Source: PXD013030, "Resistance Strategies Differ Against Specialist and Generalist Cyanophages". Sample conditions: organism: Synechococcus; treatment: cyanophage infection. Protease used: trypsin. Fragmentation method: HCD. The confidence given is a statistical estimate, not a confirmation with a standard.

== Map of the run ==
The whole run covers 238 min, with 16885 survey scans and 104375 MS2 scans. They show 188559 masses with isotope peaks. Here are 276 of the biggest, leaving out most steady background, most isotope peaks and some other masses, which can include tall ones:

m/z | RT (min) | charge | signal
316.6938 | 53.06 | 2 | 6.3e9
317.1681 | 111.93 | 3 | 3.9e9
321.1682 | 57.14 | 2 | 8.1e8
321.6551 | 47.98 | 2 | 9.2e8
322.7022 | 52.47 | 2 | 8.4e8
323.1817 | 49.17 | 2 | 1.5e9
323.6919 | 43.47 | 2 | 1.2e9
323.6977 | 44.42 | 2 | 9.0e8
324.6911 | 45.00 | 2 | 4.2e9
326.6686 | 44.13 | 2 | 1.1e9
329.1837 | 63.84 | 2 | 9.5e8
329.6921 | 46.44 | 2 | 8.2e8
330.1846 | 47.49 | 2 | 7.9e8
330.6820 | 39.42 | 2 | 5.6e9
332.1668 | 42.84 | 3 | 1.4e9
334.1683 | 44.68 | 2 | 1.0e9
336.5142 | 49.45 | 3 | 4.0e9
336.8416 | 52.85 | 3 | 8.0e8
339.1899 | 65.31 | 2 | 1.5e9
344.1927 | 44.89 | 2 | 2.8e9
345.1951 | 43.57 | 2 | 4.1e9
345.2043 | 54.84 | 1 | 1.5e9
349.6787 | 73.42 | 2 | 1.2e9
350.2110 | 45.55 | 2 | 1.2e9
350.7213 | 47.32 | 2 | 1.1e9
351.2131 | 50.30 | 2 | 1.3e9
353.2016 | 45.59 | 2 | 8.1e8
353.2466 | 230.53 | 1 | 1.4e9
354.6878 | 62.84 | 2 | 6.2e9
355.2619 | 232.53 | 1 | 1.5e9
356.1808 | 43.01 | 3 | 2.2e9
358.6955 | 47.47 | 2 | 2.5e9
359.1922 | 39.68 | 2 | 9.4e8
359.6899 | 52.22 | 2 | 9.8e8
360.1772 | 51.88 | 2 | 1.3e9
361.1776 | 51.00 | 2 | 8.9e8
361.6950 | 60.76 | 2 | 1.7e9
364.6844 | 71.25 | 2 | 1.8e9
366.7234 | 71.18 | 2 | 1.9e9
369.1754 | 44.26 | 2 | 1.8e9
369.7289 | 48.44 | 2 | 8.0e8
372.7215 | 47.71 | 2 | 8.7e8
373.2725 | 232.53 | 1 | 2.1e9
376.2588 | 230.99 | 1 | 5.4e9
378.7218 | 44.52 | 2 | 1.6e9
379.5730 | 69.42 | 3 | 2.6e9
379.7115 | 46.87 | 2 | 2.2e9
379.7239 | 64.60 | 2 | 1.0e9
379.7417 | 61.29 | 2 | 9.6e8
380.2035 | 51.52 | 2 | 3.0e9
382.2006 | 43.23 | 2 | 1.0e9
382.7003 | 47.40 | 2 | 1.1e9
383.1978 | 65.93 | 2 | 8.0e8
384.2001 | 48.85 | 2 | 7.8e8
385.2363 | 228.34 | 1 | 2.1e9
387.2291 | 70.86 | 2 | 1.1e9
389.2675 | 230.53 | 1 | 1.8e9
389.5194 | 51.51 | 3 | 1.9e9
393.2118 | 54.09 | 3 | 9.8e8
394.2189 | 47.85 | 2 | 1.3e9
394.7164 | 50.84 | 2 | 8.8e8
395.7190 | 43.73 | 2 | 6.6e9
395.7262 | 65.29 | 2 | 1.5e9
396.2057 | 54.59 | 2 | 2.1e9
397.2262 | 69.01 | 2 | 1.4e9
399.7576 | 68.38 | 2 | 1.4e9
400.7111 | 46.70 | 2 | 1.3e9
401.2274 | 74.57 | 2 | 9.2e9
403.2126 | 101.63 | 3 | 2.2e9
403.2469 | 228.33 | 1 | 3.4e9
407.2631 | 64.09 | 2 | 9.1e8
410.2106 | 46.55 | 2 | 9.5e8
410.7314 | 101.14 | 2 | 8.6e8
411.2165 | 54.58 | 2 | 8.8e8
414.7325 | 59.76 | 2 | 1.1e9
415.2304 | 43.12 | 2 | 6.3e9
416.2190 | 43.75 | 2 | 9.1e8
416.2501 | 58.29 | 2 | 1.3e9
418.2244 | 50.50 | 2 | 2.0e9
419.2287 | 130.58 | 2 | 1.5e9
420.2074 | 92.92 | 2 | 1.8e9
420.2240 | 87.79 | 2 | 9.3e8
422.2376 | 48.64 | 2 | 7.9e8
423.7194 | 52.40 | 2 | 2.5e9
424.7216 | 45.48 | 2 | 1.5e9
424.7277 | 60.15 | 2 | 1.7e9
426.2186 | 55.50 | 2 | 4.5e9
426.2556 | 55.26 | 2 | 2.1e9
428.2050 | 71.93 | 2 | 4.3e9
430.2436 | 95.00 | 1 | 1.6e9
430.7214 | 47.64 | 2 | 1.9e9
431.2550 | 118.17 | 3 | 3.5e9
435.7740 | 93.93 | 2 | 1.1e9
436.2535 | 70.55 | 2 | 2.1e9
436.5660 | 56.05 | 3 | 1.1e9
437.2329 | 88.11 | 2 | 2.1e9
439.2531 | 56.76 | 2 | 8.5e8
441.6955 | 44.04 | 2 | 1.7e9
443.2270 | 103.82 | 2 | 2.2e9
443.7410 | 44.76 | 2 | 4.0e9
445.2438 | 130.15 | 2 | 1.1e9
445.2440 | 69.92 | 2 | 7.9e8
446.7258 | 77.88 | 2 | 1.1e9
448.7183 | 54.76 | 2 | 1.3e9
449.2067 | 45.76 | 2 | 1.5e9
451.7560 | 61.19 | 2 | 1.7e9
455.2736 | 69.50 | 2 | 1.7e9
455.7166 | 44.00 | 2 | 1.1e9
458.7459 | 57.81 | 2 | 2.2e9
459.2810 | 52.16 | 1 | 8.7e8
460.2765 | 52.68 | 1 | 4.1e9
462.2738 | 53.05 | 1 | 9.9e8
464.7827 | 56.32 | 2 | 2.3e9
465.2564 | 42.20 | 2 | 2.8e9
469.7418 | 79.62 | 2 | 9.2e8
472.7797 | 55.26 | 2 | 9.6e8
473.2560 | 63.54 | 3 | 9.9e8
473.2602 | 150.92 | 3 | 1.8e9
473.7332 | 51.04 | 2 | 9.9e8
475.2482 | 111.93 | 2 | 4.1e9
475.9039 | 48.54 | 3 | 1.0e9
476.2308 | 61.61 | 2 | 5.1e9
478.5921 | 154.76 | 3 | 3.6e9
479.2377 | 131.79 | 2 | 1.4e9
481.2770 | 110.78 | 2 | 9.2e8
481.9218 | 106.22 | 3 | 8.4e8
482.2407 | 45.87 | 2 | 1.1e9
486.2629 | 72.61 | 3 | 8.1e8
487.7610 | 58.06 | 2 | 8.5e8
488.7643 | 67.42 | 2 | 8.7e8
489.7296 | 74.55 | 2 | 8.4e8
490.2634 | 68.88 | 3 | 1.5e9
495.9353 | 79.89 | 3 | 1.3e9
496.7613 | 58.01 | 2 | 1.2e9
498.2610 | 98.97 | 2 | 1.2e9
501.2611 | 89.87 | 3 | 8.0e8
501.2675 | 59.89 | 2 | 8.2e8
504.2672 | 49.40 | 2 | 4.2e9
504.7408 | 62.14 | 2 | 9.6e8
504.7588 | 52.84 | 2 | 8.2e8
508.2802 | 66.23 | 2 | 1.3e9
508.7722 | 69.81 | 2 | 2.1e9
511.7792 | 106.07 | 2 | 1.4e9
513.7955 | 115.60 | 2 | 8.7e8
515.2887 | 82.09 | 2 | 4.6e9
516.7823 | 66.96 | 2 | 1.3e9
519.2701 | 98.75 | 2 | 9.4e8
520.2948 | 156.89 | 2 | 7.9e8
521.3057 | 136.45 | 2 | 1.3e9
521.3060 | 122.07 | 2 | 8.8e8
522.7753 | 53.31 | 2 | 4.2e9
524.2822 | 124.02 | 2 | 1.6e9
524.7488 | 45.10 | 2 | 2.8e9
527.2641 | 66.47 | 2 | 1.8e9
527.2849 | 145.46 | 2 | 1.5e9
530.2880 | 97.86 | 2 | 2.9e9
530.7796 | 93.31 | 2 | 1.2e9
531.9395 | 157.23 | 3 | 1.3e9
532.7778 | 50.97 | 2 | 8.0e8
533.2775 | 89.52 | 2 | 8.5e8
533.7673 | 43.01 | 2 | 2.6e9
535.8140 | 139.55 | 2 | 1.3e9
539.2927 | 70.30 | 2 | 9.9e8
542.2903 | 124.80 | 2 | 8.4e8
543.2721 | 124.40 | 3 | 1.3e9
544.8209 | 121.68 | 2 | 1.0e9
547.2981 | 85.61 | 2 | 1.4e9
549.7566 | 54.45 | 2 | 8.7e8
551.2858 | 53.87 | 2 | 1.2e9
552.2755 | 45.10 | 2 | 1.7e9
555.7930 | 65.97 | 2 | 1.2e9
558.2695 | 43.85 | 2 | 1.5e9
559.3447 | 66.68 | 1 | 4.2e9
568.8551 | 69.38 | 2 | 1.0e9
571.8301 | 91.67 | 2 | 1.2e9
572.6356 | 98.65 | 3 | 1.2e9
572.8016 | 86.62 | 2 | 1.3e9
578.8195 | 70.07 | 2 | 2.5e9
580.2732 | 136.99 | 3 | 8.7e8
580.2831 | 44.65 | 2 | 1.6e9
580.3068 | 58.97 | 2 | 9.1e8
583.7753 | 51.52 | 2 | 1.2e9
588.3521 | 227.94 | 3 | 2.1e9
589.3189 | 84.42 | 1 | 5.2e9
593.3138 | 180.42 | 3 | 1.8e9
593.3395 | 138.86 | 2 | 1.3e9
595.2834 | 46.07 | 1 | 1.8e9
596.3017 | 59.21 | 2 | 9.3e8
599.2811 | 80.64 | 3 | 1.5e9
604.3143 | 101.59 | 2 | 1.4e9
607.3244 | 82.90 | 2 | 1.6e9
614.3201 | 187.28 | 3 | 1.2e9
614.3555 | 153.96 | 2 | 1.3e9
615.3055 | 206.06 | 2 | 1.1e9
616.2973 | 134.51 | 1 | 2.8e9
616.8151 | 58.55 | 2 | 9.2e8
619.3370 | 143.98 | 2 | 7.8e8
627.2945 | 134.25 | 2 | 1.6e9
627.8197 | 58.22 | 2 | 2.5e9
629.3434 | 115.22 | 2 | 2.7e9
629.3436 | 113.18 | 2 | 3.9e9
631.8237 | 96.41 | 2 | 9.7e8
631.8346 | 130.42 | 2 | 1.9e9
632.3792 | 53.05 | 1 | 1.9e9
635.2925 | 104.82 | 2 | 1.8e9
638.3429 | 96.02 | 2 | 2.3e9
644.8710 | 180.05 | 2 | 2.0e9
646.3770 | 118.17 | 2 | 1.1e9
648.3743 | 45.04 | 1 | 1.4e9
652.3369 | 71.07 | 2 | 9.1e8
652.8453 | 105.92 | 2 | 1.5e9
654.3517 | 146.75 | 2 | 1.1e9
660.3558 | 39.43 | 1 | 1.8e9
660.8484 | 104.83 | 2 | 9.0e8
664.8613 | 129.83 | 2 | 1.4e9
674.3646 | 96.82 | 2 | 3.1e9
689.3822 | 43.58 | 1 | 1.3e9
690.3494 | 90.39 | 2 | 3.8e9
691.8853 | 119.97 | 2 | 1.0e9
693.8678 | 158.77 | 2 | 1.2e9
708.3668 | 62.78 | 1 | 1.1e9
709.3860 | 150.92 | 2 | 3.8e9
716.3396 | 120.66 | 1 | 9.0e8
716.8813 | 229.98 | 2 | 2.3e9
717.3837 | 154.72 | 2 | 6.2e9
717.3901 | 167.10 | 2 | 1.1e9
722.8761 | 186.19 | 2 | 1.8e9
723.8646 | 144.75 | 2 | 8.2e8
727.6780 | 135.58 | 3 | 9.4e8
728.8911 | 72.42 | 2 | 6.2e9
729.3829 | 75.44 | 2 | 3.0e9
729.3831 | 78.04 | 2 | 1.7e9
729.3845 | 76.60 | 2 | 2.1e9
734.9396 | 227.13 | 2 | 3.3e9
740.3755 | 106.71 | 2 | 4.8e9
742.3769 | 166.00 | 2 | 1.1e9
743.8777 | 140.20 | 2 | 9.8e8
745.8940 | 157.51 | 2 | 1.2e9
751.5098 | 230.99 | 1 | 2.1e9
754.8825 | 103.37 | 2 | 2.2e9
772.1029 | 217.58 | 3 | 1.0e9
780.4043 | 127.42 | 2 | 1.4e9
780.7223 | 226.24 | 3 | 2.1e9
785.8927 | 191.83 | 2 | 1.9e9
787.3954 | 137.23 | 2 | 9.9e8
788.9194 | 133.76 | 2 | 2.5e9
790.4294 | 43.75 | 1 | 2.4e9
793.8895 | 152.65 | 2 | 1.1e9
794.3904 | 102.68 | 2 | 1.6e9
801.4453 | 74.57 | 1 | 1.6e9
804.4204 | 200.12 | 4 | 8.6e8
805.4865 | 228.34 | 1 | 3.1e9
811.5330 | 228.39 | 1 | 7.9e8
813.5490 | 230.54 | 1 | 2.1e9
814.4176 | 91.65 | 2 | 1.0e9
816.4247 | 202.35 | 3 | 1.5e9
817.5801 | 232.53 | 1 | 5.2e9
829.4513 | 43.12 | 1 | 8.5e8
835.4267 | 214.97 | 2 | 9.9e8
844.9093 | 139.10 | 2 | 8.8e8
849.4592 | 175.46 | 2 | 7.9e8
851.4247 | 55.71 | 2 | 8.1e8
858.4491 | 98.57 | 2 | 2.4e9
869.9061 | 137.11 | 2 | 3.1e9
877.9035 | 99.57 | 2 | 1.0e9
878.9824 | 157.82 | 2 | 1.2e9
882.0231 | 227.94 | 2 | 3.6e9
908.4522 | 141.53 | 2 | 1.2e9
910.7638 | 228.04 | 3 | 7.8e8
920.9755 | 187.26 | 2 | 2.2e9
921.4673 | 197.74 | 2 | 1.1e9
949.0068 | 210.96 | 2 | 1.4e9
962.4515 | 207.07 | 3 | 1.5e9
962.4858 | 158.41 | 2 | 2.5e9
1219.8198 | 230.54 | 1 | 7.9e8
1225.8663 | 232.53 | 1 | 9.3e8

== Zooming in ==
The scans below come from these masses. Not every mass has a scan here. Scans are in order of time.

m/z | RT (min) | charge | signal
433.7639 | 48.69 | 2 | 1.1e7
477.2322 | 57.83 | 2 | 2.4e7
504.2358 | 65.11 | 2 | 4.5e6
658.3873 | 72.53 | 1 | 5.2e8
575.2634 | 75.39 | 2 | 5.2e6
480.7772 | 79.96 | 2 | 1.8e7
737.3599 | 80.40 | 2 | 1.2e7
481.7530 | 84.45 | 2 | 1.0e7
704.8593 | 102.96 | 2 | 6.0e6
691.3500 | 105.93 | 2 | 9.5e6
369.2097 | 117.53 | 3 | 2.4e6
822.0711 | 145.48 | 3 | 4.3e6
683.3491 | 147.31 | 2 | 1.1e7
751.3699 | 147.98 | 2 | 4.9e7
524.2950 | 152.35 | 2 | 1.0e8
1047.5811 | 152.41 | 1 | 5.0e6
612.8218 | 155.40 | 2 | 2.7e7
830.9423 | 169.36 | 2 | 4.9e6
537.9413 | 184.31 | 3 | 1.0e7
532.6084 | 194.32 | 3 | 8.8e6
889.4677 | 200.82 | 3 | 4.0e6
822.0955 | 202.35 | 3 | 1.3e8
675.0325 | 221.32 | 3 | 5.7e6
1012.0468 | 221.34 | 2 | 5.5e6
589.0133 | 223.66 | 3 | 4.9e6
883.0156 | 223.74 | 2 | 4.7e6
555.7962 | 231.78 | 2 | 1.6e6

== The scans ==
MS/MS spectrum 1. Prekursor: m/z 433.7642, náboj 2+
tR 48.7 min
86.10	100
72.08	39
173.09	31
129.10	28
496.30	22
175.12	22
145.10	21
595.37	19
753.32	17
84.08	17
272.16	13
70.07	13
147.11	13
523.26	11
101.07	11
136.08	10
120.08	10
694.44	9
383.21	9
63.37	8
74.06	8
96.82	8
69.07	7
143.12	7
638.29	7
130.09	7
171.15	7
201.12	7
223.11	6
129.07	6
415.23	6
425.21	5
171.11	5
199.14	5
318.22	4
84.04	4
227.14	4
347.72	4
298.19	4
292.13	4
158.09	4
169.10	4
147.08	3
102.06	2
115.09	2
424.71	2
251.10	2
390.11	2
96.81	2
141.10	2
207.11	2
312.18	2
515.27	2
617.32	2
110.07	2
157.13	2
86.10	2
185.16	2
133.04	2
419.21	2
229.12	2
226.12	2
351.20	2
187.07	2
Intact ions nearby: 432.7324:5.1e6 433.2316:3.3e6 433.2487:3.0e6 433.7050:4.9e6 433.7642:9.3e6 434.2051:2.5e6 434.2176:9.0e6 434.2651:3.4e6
Marked peaks: 72.08 [immonium V], 74.06 [a1], 86.10 [immonium L/I], 110.07 [immonium H], 143.12 [AV-CO internal], 145.10 [a2], 158.09 [y1-NH3], 171.11 [AV internal], 171.15 [VV-CO internal], 173.09 [b2], 175.12 [y1], 199.14 [VV internal], 272.16 [b3], 298.19 [y5^2], 312.18 [y2], 347.72 [y6^2], 383.21 [y3], 496.30 [y4], 595.37 [y5], 694.44 [y6]
Suggested sequence: TAVVIAHR (99%)

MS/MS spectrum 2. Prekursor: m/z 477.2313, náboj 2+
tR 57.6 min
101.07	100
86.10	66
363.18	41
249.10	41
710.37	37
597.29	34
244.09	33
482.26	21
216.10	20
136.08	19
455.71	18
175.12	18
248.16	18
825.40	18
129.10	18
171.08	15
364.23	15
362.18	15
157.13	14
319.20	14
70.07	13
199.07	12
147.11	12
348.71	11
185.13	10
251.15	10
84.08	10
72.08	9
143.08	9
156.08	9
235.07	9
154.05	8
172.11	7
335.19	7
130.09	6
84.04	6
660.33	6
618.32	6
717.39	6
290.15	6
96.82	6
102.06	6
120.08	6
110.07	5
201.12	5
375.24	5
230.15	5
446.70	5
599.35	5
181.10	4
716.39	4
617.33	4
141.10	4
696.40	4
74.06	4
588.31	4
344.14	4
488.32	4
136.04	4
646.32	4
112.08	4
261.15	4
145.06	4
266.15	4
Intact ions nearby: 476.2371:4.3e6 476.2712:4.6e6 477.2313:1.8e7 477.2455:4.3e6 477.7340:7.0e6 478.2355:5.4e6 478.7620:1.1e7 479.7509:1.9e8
Marked peaks: 74.06 [immonium T], 84.08 [immonium K-NH3], 86.10 [immonium L/I], 101.07 [a1], 129.10 [y1-H2O], 130.09 [y1-NH3], 136.08 [immonium Y], 147.11 [y1], 216.10 [a2], 230.15 [y2-H2O], 244.09 [b2], 248.16 [y2], 319.20 [y3], 344.14 [DID internal], 482.26 [y4], 597.29 [y5], 710.37 [y6], 825.40 [y7]
Suggested sequence: [Carbamidomethyl]-ADIDYATK (85%)

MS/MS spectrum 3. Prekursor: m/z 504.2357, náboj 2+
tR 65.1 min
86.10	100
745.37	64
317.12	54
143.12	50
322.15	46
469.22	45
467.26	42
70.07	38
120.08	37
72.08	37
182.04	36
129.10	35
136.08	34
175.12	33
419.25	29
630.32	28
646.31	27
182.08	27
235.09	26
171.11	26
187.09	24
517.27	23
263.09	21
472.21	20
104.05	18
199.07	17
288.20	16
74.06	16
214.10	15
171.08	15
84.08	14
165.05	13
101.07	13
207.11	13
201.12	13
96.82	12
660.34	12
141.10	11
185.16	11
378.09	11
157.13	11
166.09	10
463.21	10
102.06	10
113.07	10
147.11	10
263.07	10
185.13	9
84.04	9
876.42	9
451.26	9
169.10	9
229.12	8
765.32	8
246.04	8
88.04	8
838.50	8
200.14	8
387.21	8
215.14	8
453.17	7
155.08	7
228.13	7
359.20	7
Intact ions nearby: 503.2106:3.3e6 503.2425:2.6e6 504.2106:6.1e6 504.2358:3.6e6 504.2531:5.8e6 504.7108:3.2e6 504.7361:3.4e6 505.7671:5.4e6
Marked peaks: 72.08 [immonium V], 84.04 [immonium E-H2O], 102.06 [immonium E], 104.05 [immonium M], 175.12 [y1], 235.09 [a2], 263.09 [b2], 517.27 [y5], 646.31 [y6], 876.42 [y8]
Suggested sequence: MMVEAAAER (90%)

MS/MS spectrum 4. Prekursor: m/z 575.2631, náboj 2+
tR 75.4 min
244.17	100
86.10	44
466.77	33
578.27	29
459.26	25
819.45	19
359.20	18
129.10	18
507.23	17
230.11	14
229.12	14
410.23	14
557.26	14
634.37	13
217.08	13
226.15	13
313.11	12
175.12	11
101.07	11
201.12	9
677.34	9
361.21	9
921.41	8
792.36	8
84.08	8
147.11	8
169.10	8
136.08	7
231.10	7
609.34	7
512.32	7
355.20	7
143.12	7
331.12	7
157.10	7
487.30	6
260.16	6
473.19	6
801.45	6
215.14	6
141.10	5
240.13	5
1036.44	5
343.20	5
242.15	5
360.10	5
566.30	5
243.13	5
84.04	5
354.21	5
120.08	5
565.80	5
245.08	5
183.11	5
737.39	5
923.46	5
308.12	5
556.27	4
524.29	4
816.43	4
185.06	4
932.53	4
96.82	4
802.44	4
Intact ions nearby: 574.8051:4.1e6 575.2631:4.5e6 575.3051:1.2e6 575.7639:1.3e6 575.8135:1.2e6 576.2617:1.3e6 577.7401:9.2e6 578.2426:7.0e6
Marked peaks: 84.04 [immonium E-H2O], 86.10 [immonium L/I], 175.12 [y1], 201.12 [a2], 229.12 [b2], 360.10 [DED internal], 473.19 [b4], 507.23 [y5], 578.27 [y6], 677.34 [y7], 792.36 [y8], 921.41 [y9], 1036.44 [y10]
Suggested sequence: LDEDVAGGMSR (99%)
Probably co-isolated: TDIGQFKPSR (2+, m/z 574.81): 217.08 [b2], 359.20 [y3], 634.37 [y5], 819.45 [y7], 932.53 [y8]

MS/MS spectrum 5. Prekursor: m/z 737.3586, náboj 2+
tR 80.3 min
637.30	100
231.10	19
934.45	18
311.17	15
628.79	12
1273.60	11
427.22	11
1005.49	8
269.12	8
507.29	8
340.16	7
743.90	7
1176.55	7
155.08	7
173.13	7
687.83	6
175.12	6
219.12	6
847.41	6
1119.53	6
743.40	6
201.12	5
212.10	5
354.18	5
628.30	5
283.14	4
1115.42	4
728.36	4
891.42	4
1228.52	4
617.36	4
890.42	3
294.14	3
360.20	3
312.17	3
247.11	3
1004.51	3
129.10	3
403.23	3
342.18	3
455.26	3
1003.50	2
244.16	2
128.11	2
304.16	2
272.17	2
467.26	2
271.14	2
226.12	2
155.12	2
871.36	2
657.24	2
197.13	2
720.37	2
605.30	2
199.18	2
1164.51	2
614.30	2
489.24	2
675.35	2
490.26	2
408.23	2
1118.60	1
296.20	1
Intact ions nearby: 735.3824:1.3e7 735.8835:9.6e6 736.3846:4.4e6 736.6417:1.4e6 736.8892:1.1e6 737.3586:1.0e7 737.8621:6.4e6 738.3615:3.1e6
Marked peaks: 155.08 [PG internal], 173.13 [a2], 175.12 [y1], 201.12 [b2], 269.12 [PGN internal], 304.16 [y2], 340.16 [PGNA internal], 403.23 [y3], 617.36 [y5], 628.30 [y12-H2O^2], 628.79 [y12-NH3^2], 637.30 [y12^2], 687.83 [y13^2], 728.36 [p-H2O^2], 847.41 [y7], 934.45 [y8], 1005.49 [y9], 1119.53 [y10], 1176.55 [y11], 1273.60 [y12]
Suggested sequence: VTPGNASS[Formyl]DTIVER (85%)

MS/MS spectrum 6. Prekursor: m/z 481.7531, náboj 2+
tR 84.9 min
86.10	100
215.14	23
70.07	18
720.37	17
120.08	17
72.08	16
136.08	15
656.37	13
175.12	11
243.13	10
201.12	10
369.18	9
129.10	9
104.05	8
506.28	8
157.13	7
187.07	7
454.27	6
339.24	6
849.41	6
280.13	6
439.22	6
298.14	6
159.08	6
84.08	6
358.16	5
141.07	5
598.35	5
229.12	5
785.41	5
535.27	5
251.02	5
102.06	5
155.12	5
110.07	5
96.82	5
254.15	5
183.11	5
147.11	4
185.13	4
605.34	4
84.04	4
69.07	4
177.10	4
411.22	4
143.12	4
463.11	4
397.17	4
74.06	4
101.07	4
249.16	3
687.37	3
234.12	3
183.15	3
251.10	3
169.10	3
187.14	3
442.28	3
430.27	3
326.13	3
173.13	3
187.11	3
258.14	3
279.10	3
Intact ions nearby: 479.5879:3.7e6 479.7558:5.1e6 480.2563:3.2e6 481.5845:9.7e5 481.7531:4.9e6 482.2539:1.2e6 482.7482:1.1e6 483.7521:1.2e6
Marked peaks: 72.08 [immonium V], 84.04 [immonium E-H2O], 86.10 [immonium L/I], 102.06 [immonium E], 104.05 [immonium M], 175.12 [y1], 215.14 [a2], 243.13 [b2], 358.16 [b3], 439.22 [b4-H2O], 442.28 [y4-CH4SO], 506.28 [y4], 605.34 [y5], 656.37 [y6-CH4SO], 720.37 [y6], 785.41 [y7-CH4SO], 849.41 [y7]
Suggested sequence: IEDVAM[Oxidation]LR (99%)

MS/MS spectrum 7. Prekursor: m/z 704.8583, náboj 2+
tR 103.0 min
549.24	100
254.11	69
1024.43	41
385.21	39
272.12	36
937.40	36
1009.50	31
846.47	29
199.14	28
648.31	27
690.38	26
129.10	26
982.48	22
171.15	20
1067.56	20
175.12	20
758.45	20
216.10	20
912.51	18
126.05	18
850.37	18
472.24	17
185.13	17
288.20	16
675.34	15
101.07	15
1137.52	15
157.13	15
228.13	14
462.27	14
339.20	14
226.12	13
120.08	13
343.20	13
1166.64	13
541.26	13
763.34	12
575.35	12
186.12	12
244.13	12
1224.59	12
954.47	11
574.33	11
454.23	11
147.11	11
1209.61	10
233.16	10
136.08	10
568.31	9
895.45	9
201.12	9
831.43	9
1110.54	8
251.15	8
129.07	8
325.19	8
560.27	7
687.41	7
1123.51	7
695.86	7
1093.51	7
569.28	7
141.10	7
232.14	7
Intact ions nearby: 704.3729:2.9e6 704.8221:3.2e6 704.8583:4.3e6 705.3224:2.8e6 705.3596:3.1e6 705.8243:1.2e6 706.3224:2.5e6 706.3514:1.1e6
Marked peaks: 101.07 [immonium Q], 157.13 [a2], 175.12 [y1], 185.13 [b2], 462.27 [y4], 560.27 [y10-H2O^2], 569.28 [y10^2], 575.35 [y5], 648.31 [y12^2], 690.38 [y6], 695.86 [p-H2O^2], 846.47 [y8], 1009.50 [y9], 1224.59 [y11]
Suggested sequence: LASQM[Dioxidation]GVDLSTVR (90%)

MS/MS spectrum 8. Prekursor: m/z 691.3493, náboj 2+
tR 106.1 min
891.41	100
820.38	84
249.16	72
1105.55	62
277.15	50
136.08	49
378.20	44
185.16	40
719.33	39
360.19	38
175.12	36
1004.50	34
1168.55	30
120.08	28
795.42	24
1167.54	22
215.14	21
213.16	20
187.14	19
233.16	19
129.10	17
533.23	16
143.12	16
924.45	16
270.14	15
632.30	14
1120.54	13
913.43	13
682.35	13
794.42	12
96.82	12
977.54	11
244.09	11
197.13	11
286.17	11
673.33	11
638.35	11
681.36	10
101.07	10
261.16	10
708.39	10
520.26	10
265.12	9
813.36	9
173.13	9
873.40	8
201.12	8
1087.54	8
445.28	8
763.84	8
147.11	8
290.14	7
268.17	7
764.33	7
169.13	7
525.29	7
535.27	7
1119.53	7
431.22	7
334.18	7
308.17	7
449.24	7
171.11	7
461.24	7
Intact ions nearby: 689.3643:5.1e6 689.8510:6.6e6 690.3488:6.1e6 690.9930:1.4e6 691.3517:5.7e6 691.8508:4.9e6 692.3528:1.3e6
Marked peaks: 136.08 [immonium Y], 175.12 [y1], 187.14 [TL-CO internal], 197.13 [TL-H2O internal], 215.14 [TL internal], 244.09 [NE internal], 249.16 [a2], 265.12 [YT internal], 268.17 [TLA-H2O internal], 277.15 [b2], 286.17 [TLA internal], 290.14 [y2], 360.19 [b3-H2O], 378.20 [b3], 449.24 [YTLA internal], 533.23 [y4], 632.30 [y5], 682.35 [p-H2O^2], 719.33 [y6], 820.38 [y7], 873.40 [y8-H2O], 891.41 [y8], 1004.50 [y9], 1087.54 [y10-H2O], 1105.55 [y10]
Suggested sequence: LYTLATSVNEDR (99%)

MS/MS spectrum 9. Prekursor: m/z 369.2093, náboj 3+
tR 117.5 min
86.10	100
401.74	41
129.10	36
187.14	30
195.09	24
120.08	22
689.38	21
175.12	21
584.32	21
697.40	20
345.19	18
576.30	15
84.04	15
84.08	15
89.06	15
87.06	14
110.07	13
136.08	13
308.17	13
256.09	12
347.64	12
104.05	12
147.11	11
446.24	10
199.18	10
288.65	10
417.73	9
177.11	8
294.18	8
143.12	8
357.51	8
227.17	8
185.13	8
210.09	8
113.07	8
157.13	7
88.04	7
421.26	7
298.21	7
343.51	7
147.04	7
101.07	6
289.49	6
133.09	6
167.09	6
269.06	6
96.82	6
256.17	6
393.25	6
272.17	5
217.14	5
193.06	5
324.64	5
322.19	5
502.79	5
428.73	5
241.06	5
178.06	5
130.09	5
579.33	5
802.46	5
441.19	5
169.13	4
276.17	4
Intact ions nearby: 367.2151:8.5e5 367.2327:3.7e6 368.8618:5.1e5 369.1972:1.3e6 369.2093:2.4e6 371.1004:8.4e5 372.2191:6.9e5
Marked peaks: 86.10 [immonium L/I], 110.07 [immonium H], 120.08 [immonium F], 136.08 [immonium Y], 175.12 [y1], 187.14 [a2], 308.17 [LGH internal], 322.19 [y2], 417.73 [y6^2], 421.26 [y3], 446.24 [y7^2], 502.79 [y8^2], 584.32 [y4], 697.40 [y5]
Suggested sequence: TLGHIYVFR (99%)

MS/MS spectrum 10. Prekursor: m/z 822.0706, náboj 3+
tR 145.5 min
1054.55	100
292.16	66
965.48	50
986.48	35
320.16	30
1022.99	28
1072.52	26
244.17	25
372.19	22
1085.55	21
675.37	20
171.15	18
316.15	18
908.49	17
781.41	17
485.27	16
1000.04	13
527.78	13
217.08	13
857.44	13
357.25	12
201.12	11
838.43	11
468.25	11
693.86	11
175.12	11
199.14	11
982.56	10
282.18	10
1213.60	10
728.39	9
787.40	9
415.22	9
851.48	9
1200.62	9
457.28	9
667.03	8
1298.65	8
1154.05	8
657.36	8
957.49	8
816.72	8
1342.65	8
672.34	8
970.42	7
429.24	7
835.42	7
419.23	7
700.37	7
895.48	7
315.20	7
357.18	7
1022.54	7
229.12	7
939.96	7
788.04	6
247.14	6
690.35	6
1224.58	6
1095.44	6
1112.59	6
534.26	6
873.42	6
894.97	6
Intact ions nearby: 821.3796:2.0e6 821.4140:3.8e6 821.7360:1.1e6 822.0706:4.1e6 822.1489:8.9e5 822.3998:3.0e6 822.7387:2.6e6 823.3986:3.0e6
Marked peaks: no ion series assigned
Suggested sequence: unidentified

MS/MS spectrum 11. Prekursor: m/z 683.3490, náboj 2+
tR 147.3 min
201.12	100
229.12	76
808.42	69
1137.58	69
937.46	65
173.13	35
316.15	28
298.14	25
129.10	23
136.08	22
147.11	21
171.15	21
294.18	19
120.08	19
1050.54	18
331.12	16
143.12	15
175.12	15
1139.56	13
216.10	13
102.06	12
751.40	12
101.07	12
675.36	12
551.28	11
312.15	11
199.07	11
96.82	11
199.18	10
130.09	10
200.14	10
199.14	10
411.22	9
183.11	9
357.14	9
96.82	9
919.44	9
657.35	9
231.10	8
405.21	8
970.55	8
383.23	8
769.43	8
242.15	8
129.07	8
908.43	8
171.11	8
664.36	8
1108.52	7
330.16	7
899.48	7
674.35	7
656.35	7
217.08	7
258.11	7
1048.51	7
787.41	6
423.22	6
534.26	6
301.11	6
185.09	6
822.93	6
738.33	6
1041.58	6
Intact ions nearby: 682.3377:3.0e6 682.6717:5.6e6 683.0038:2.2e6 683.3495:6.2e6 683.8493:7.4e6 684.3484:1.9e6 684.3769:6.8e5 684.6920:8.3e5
Marked peaks: 101.07 [immonium Q], 102.06 [immonium E], 120.08 [immonium F], 129.10 [y1-H2O], 130.09 [y1-NH3], 147.11 [y1], 199.07 [ES-H2O internal], 201.12 [a2], 217.08 [ES internal], 229.12 [b2], 242.15 [LQ internal], 258.11 [QE internal], 294.18 [y2], 298.14 [b3-H2O], 312.15 [ESL-H2O internal], 316.15 [b3], 330.16 [ESL internal], 405.21 [y3-H2O], 411.22 [b4-H2O], 423.22 [y3], 534.26 [y4-NH3], 551.28 [y4], 664.36 [y5], 674.35 [p-H2O^2], 751.40 [y6], 808.42 [y7], 919.44 [y8-H2O], 937.46 [y8], 1050.54 [y9], 1137.58 [y10]
Suggested sequence: VESLEGSLQEFK (99%)

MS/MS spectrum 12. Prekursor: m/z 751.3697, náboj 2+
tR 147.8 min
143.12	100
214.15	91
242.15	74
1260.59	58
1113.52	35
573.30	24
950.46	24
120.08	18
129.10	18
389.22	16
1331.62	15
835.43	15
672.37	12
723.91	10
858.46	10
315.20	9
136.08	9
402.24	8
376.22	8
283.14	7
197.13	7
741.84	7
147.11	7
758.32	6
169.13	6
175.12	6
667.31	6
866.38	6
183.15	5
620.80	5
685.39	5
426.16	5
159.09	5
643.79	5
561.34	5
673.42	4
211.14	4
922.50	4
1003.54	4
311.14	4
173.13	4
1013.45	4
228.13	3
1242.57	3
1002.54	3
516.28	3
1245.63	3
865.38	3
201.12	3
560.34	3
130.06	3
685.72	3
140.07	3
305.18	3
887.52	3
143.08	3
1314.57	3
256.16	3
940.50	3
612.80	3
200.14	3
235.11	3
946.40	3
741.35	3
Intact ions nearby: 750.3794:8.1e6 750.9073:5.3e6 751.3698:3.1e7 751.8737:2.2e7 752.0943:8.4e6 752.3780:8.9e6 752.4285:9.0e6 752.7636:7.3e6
Marked peaks: 120.08 [immonium F], 129.10 [y1-H2O], 136.08 [immonium Y], 143.12 [a1], 147.11 [y1], 200.14 [y2-H2O], 201.12 [y2-NH3], 214.15 [a2], 242.15 [b2], 283.14 [FY-CO internal], 311.14 [FY internal], 315.20 [y3], 389.22 [b3], 402.24 [y4], 426.16 [FYD internal], 516.28 [y5], 573.30 [y6], 667.31 [b5], 672.37 [y7], 835.43 [y8], 950.46 [y9], 1113.52 [y10], 1242.57 [y11-H2O], 1260.59 [y11], 1331.62 [y12]
Suggested sequence: [Carbamidomethyl]-LAFYDYVGNSPAK (85%)

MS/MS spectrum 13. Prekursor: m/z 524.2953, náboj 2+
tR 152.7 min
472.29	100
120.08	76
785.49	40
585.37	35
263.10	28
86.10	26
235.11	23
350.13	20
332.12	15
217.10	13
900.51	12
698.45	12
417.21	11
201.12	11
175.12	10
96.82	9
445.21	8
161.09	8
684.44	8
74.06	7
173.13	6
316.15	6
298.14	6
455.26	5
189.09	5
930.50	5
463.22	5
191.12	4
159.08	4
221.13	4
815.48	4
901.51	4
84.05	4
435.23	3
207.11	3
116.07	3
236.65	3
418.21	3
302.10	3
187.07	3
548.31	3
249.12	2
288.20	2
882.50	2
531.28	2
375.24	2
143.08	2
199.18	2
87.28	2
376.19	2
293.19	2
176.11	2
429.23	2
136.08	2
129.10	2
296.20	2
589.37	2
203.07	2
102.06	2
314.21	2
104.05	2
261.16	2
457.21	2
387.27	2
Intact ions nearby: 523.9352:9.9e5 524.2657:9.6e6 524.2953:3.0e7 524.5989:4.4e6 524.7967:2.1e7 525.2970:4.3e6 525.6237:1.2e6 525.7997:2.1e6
Marked peaks: 86.10 [immonium L/I], 120.08 [immonium F], 173.13 [SL-CO internal], 175.12 [y1], 201.12 [SL internal], 203.07 [DS internal], 235.11 [a2], 236.65 [y4^2], 263.10 [b2], 288.20 [y2], 293.19 [y5^2], 296.20 [SLL-H2O internal], 298.14 [DSL-H2O internal], 314.21 [SLL internal], 316.15 [DSL internal], 332.12 [b3-H2O], 350.13 [b3], 375.24 [y3], 429.23 [DSLL internal], 445.21 [b4-H2O], 455.26 [y4-NH3], 463.22 [b4], 472.29 [y4], 585.37 [y5], 698.45 [y6], 785.49 [y7], 882.50 [y8-H2O], 900.51 [y8]
Suggested sequence: FDSLLPSIR (99%)

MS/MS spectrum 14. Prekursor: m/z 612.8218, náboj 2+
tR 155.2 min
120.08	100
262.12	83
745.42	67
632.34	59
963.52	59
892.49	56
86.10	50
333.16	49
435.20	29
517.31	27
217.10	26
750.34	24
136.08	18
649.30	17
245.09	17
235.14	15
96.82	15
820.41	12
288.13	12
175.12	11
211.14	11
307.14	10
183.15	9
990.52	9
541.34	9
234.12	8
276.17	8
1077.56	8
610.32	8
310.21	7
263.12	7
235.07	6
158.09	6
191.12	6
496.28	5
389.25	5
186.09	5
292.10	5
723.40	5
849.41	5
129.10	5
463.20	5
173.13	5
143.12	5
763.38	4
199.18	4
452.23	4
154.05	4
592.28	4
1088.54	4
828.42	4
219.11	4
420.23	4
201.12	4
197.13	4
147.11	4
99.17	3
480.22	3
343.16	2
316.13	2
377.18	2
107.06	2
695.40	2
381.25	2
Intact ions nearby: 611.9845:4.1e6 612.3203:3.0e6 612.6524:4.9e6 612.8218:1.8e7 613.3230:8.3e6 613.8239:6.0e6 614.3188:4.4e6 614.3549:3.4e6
Marked peaks: 86.10 [immonium L/I], 120.08 [immonium F], 158.09 [y1-NH3], 175.12 [y1], 186.09 [NA internal], 191.12 [AF-CO internal], 219.11 [AF internal], 234.12 [a2], 245.09 [b2-NH3], 262.12 [b2], 276.17 [y2], 316.13 [b3-NH3], 333.16 [b3], 389.25 [y3], 463.20 [b4-NH3], 517.31 [y4], 632.34 [y5], 745.42 [y6], 892.49 [y7], 963.52 [y8], 1077.56 [y9]
Suggested sequence: FNAFIDQITR (99%)

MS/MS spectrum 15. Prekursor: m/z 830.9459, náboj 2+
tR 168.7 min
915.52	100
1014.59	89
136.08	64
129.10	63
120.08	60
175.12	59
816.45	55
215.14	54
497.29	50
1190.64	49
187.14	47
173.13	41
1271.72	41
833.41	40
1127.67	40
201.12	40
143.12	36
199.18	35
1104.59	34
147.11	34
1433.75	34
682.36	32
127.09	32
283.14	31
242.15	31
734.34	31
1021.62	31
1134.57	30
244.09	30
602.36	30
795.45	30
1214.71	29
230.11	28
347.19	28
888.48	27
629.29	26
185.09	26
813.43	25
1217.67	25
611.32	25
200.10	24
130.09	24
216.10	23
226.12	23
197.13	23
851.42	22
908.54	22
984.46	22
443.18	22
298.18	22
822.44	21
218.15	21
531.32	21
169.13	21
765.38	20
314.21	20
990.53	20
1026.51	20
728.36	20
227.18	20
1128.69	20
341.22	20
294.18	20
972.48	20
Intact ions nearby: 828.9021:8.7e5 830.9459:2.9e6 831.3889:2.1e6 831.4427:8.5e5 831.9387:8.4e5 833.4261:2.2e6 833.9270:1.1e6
Marked peaks: 129.10 [y1-H2O], 130.09 [y1-NH3], 147.11 [y1], 201.12 [y2-NH3], 216.10 [GGT internal], 218.15 [y2], 242.15 [VAA internal], 347.19 [y3], 531.32 [y5], 602.36 [y6], 629.29 [b8-H2O], 728.36 [b9-H2O], 816.45 [y8], 915.52 [y9], 1014.59 [y10], 1127.67 [y11], 1214.71 [y12], 1271.72 [y13]
Suggested sequence: SSGGTGSLVVDVAAIEAK (90%)

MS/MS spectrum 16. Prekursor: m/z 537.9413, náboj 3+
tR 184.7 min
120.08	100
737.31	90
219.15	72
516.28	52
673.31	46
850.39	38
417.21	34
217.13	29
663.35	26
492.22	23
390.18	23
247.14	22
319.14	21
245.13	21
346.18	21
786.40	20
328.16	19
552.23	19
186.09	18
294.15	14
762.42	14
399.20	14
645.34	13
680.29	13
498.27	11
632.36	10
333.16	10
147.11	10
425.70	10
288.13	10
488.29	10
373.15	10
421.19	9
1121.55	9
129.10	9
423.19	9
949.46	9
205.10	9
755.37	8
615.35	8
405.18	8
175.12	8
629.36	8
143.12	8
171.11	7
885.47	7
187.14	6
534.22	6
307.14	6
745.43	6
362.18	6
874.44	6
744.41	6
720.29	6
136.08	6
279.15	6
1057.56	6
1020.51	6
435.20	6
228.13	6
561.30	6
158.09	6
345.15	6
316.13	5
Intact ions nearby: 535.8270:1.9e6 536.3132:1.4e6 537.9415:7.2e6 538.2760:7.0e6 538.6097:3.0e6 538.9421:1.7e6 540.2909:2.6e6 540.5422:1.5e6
Marked peaks: 120.08 [immonium F], 129.10 [y1-H2O], 143.12 [AV-CO internal], 147.11 [y1], 158.09 [GQ-CO internal], 171.11 [AV internal], 186.09 [GQ internal], 217.13 [FP-CO internal], 219.15 [a2], 245.13 [FP internal], 247.14 [b2], 294.15 [y2], 328.16 [PFT-H2O internal], 346.18 [PFT internal], 405.18 [y3-H2O], 417.21 [PFTA internal], 423.19 [y3], 425.70 [y7^2], 516.28 [PFTAV internal], 534.22 [y4-H2O], 552.23 [y4], 629.36 [PFTAVI internal], 645.34 [b6-H2O], 663.35 [b6], 673.31 [y6-CH4SO], 680.29 [y5], 720.29 [y6-NH3], 737.31 [y6], 744.41 [b7-H2O], 762.42 [b7], 786.40 [y7-CH4SO], 850.39 [y7], 885.47 [y8-CH4SO], 949.46 [y8], 1020.51 [y9], 1121.55 [y10]
Suggested sequence: VFPFTAVIGQEEM[Oxidation]K (99%)

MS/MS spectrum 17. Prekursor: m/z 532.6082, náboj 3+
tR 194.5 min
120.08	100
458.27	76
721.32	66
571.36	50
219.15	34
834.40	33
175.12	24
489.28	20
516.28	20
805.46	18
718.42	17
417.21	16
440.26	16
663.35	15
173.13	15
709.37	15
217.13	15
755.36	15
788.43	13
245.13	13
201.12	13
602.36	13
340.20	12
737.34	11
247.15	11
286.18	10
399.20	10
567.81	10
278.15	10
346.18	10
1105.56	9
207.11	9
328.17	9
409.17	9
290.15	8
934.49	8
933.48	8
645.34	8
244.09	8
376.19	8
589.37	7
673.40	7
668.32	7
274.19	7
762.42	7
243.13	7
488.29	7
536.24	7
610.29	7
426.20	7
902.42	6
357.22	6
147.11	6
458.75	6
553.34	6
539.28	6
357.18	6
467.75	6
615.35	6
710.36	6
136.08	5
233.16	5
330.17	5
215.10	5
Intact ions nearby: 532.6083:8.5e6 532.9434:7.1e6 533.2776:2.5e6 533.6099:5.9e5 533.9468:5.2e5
Against scan 16, this peptide measures about 16.00 Da lighter. Shared peaks include that scan's b2, b6, b7 and y1. Moved by the same mass: scan 16's y2 to 278.15, y4 to 536.24, y6 to 721.32, y7 to 834.40, y8 to 933.48.
Marked peaks: 120.08 [immonium F], 147.11 [y1], 219.15 [a2], 247.15 [b2], 278.15 [y2], 328.17 [PFT-H2O internal], 346.18 [PFT internal], 417.21 [PFTA internal], 516.28 [PFTAV internal], 536.24 [y4], 645.34 [b6-H2O], 663.35 [b6], 721.32 [y6], 762.42 [b7], 834.40 [y7], 933.48 [y8], 1105.56 [y10]
Suggested sequence: VFPFTAVIGQEEMK (99%)

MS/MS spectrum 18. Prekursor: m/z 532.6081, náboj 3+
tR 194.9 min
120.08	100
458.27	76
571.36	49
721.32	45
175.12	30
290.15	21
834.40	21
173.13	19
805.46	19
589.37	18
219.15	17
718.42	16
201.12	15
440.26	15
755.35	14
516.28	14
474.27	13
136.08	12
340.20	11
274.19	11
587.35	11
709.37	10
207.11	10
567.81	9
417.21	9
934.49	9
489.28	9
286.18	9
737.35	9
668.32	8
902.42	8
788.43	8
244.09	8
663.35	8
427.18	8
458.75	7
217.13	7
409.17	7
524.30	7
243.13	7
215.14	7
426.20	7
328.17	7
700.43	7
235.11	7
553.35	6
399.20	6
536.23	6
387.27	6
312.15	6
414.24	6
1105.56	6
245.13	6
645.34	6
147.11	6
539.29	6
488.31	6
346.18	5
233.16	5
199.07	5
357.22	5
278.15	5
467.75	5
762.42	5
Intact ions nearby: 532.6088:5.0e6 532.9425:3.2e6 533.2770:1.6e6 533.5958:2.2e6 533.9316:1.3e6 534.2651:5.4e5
Same precursor as scan 17 and at about the same time. Shared peaks include that scan's b6, b7, y1, y2, y4, y6, y7 and y10.
Marked peaks: 120.08 [immonium F], 147.11 [y1], 219.15 [a2], 278.15 [y2], 328.17 [PFT-H2O internal], 346.18 [PFT internal], 417.21 [PFTA internal], 516.28 [PFTAV internal], 536.23 [y4], 645.34 [b6-H2O], 663.35 [b6], 721.32 [y6], 762.42 [b7], 834.40 [y7], 1105.56 [y10]
Suggested sequence: VFPFTAVIGQEEMK (99%)

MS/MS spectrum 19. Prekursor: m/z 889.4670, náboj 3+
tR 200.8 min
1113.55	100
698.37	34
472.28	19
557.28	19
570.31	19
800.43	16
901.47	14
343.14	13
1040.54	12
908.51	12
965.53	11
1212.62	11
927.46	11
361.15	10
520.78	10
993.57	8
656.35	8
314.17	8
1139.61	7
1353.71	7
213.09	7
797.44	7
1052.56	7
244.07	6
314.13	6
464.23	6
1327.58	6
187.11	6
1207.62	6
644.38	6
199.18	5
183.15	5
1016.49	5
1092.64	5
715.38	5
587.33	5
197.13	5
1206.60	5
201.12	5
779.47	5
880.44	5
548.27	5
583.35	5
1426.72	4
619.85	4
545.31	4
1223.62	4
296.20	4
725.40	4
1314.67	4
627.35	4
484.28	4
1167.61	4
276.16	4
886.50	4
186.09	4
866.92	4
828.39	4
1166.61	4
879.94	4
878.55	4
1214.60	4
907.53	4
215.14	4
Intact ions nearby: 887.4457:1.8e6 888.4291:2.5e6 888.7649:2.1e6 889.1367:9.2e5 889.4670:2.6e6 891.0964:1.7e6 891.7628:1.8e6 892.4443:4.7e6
Marked peaks: 197.13 [VP internal], 201.12 [TV internal], 213.09 [PD internal], 244.07 [b2-H2O], 296.20 [VPV internal], 314.13 [PDT internal], 314.17 [VVN[Deamidated] internal], 343.14 [b3-H2O], 361.15 [b3], 548.27 [y11-H2O^2], 557.28 [b5], 656.35 [b6], 800.43 [y8], 828.39 [b8], 901.47 [y9], 927.46 [b9], 1016.49 [y10], 1040.54 [b10], 1113.55 [y11], 1139.61 [b11], 1212.62 [y12], 1353.71 [b13], 1426.72 [y14]
Suggested sequence: C[Carbamidomethyl]TVPVVN[Deamidated]GVLVVDVVPDTPAESAGIR picked at isotope +2 (90%)

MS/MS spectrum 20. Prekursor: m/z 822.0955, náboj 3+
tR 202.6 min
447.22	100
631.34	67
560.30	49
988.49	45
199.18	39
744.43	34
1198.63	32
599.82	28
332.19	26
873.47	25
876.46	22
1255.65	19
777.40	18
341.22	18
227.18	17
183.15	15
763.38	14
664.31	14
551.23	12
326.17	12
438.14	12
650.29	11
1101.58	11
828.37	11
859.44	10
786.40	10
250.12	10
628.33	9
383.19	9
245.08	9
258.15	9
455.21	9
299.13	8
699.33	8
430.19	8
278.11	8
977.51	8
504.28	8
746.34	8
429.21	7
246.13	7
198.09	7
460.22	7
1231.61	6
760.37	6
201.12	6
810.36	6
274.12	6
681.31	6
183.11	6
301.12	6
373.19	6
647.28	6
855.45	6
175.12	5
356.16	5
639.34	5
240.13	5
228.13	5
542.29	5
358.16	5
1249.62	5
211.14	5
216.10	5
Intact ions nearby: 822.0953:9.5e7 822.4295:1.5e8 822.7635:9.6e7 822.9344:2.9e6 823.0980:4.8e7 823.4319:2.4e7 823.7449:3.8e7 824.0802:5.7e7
Marked peaks: no ion series assigned
Suggested sequence: no reliable match

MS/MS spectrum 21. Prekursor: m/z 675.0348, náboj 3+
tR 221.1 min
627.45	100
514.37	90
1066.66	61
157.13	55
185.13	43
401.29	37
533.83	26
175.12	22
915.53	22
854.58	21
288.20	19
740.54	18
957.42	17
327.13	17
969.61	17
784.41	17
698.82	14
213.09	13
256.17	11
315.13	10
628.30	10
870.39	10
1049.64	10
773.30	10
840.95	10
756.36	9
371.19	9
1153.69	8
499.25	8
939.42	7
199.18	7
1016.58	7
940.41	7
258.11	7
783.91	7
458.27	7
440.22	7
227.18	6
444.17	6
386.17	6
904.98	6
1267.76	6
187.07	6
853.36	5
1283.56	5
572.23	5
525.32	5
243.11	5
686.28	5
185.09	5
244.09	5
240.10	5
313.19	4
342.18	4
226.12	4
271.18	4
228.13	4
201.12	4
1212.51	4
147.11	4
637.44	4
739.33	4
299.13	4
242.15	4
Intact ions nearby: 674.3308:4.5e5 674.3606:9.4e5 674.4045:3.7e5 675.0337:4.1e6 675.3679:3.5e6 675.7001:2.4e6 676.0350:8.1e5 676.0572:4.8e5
Marked peaks: 157.13 [a2], 175.12 [y1], 185.09 [SP internal], 185.13 [b2], 187.07 [AD internal], 199.18 [LL-CO internal], 213.09 [PD internal], 227.18 [LL internal], 228.13 [NL internal], 240.10 [QE-H2O internal], 243.11 [QN internal], 244.09 [DQ internal], 256.17 [b3], 258.11 [QE internal], 271.18 [y2-NH3], 288.20 [y2], 299.13 [NSP internal], 315.13 [ADQ internal], 327.13 [PDN internal], 371.19 [b4], 386.17 [QEQ internal], 401.29 [y3], 440.22 [PDNL internal], 444.17 [ADQE internal], 499.25 [b5], 514.37 [y4], 525.32 [y9-NH3^2], 533.83 [y9^2], 627.45 [y5], 628.30 [b6], 740.54 [y6], 756.36 [b7], 853.36 [b8-NH3], 854.58 [y7], 870.39 [b8], 939.42 [b9-H2O], 940.41 [b9-NH3], 957.42 [b9], 969.61 [y8], 1049.64 [y9-NH3], 1066.66 [y9], 1153.69 [y10], 1283.56 [b12]
Suggested sequence: ALADQEQNSPDNLLLLLR (99%)

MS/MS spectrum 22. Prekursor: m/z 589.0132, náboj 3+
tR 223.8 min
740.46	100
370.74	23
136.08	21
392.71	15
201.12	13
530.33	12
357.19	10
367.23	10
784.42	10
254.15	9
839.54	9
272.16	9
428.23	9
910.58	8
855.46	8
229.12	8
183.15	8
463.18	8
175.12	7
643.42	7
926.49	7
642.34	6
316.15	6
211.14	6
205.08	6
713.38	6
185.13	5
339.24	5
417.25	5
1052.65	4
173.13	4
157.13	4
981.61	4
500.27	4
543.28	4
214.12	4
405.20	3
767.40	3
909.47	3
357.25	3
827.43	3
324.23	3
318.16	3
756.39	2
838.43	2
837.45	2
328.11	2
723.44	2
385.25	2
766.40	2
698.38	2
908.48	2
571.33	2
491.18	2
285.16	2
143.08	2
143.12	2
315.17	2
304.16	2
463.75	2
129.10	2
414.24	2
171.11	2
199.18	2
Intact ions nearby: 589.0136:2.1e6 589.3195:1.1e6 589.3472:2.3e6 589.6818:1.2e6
Marked peaks: 143.08 [AA internal], 143.12 [VA-CO internal], 171.11 [VA internal], 175.12 [y1], 183.15 [PL-CO internal], 201.12 [a2], 211.14 [PL internal], 214.12 [NV internal], 229.12 [b2], 285.16 [NVA internal], 304.16 [y2], 315.17 [SLN internal], 316.15 [b3], 324.23 [PLL internal], 370.74 [y6^2], 414.24 [SLNV internal], 417.25 [y3], 530.33 [y4], 543.28 [b5], 642.34 [b6], 643.42 [y5], 713.38 [b7], 723.44 [y6-NH3], 740.46 [y6], 766.40 [b8-H2O], 767.40 [b8-NH3], 784.42 [b8], 837.45 [b9-H2O], 838.43 [b9-NH3], 839.54 [y7], 855.46 [b9], 908.48 [b10-H2O], 909.47 [b10-NH3], 910.58 [y8], 926.49 [b10], 981.61 [y9], 1052.65 [y10]
Suggested sequence: VESLNVAAAAVPLLLER (99%)

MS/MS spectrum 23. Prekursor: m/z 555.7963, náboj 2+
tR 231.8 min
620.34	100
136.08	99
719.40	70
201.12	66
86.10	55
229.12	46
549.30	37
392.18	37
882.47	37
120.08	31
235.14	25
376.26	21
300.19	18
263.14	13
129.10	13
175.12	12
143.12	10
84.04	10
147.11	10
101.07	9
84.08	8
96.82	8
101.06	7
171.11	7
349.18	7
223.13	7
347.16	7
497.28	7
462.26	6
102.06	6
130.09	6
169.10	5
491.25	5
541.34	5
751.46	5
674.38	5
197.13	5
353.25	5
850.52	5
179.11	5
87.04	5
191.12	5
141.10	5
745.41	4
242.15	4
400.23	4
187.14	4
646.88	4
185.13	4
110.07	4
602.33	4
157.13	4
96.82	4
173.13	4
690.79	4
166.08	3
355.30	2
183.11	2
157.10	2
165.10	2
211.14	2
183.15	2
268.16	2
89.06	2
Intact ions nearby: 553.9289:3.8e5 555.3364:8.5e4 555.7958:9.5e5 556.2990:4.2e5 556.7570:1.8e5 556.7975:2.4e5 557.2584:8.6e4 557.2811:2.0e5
Marked peaks: 86.10 [immonium L/I], 136.08 [immonium Y], 143.12 [VA-CO internal], 171.11 [VA internal], 175.12 [y1], 201.12 [a2], 229.12 [b2], 235.14 [YV-CO internal], 263.14 [YV internal], 349.18 [y3], 392.18 [b3], 462.26 [y4], 491.25 [b4], 549.30 [y5], 602.33 [y6-H2O], 620.34 [y6], 719.40 [y7], 882.47 [y8]
Suggested sequence: DLYVASLSSR (90%)

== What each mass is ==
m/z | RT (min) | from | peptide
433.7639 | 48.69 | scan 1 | TAVVIAHR
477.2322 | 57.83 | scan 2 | [Carbamidomethyl]-ADIDYATK
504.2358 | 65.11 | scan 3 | MMVEAAAER
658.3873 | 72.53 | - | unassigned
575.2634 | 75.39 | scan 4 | LDEDVAGGMSR
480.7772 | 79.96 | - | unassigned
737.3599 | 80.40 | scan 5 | VTPGNASS[Formyl]DTIVER
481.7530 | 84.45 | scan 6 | IEDVAM[Oxidation]LR
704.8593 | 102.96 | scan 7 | LASQM[Dioxidation]GVDLSTVR
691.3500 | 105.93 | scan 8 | LYTLATSVNEDR
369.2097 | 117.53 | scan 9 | TLGHIYVFR
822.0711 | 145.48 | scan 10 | unassigned
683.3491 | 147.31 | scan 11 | VESLEGSLQEFK
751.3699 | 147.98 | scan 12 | [Carbamidomethyl]-LAFYDYVGNSPAK
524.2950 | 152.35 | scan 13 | FDSLLPSIR
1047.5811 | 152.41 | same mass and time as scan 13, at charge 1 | FDSLLPSIR
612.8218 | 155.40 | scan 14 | FNAFIDQITR
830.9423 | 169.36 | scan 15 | SSGGTGSLVVDVAAIEAK
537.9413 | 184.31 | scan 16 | VFPFTAVIGQEEM[Oxidation]K
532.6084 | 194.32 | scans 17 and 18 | VFPFTAVIGQEEMK
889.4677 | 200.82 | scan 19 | C[Carbamidomethyl]TVPVVN[Deamidated]GVLVVDVVPDTPAESAGIR picked at isotope +2
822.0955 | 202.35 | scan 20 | unassigned
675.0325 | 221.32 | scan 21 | ALADQEQNSPDNLLLLLR
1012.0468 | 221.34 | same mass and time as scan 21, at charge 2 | ALADQEQNSPDNLLLLLR
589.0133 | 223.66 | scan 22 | VESLNVAAAAVPLLLER
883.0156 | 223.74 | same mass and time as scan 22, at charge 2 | VESLNVAAAAVPLLLER
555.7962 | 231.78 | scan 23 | DLYVASLSSR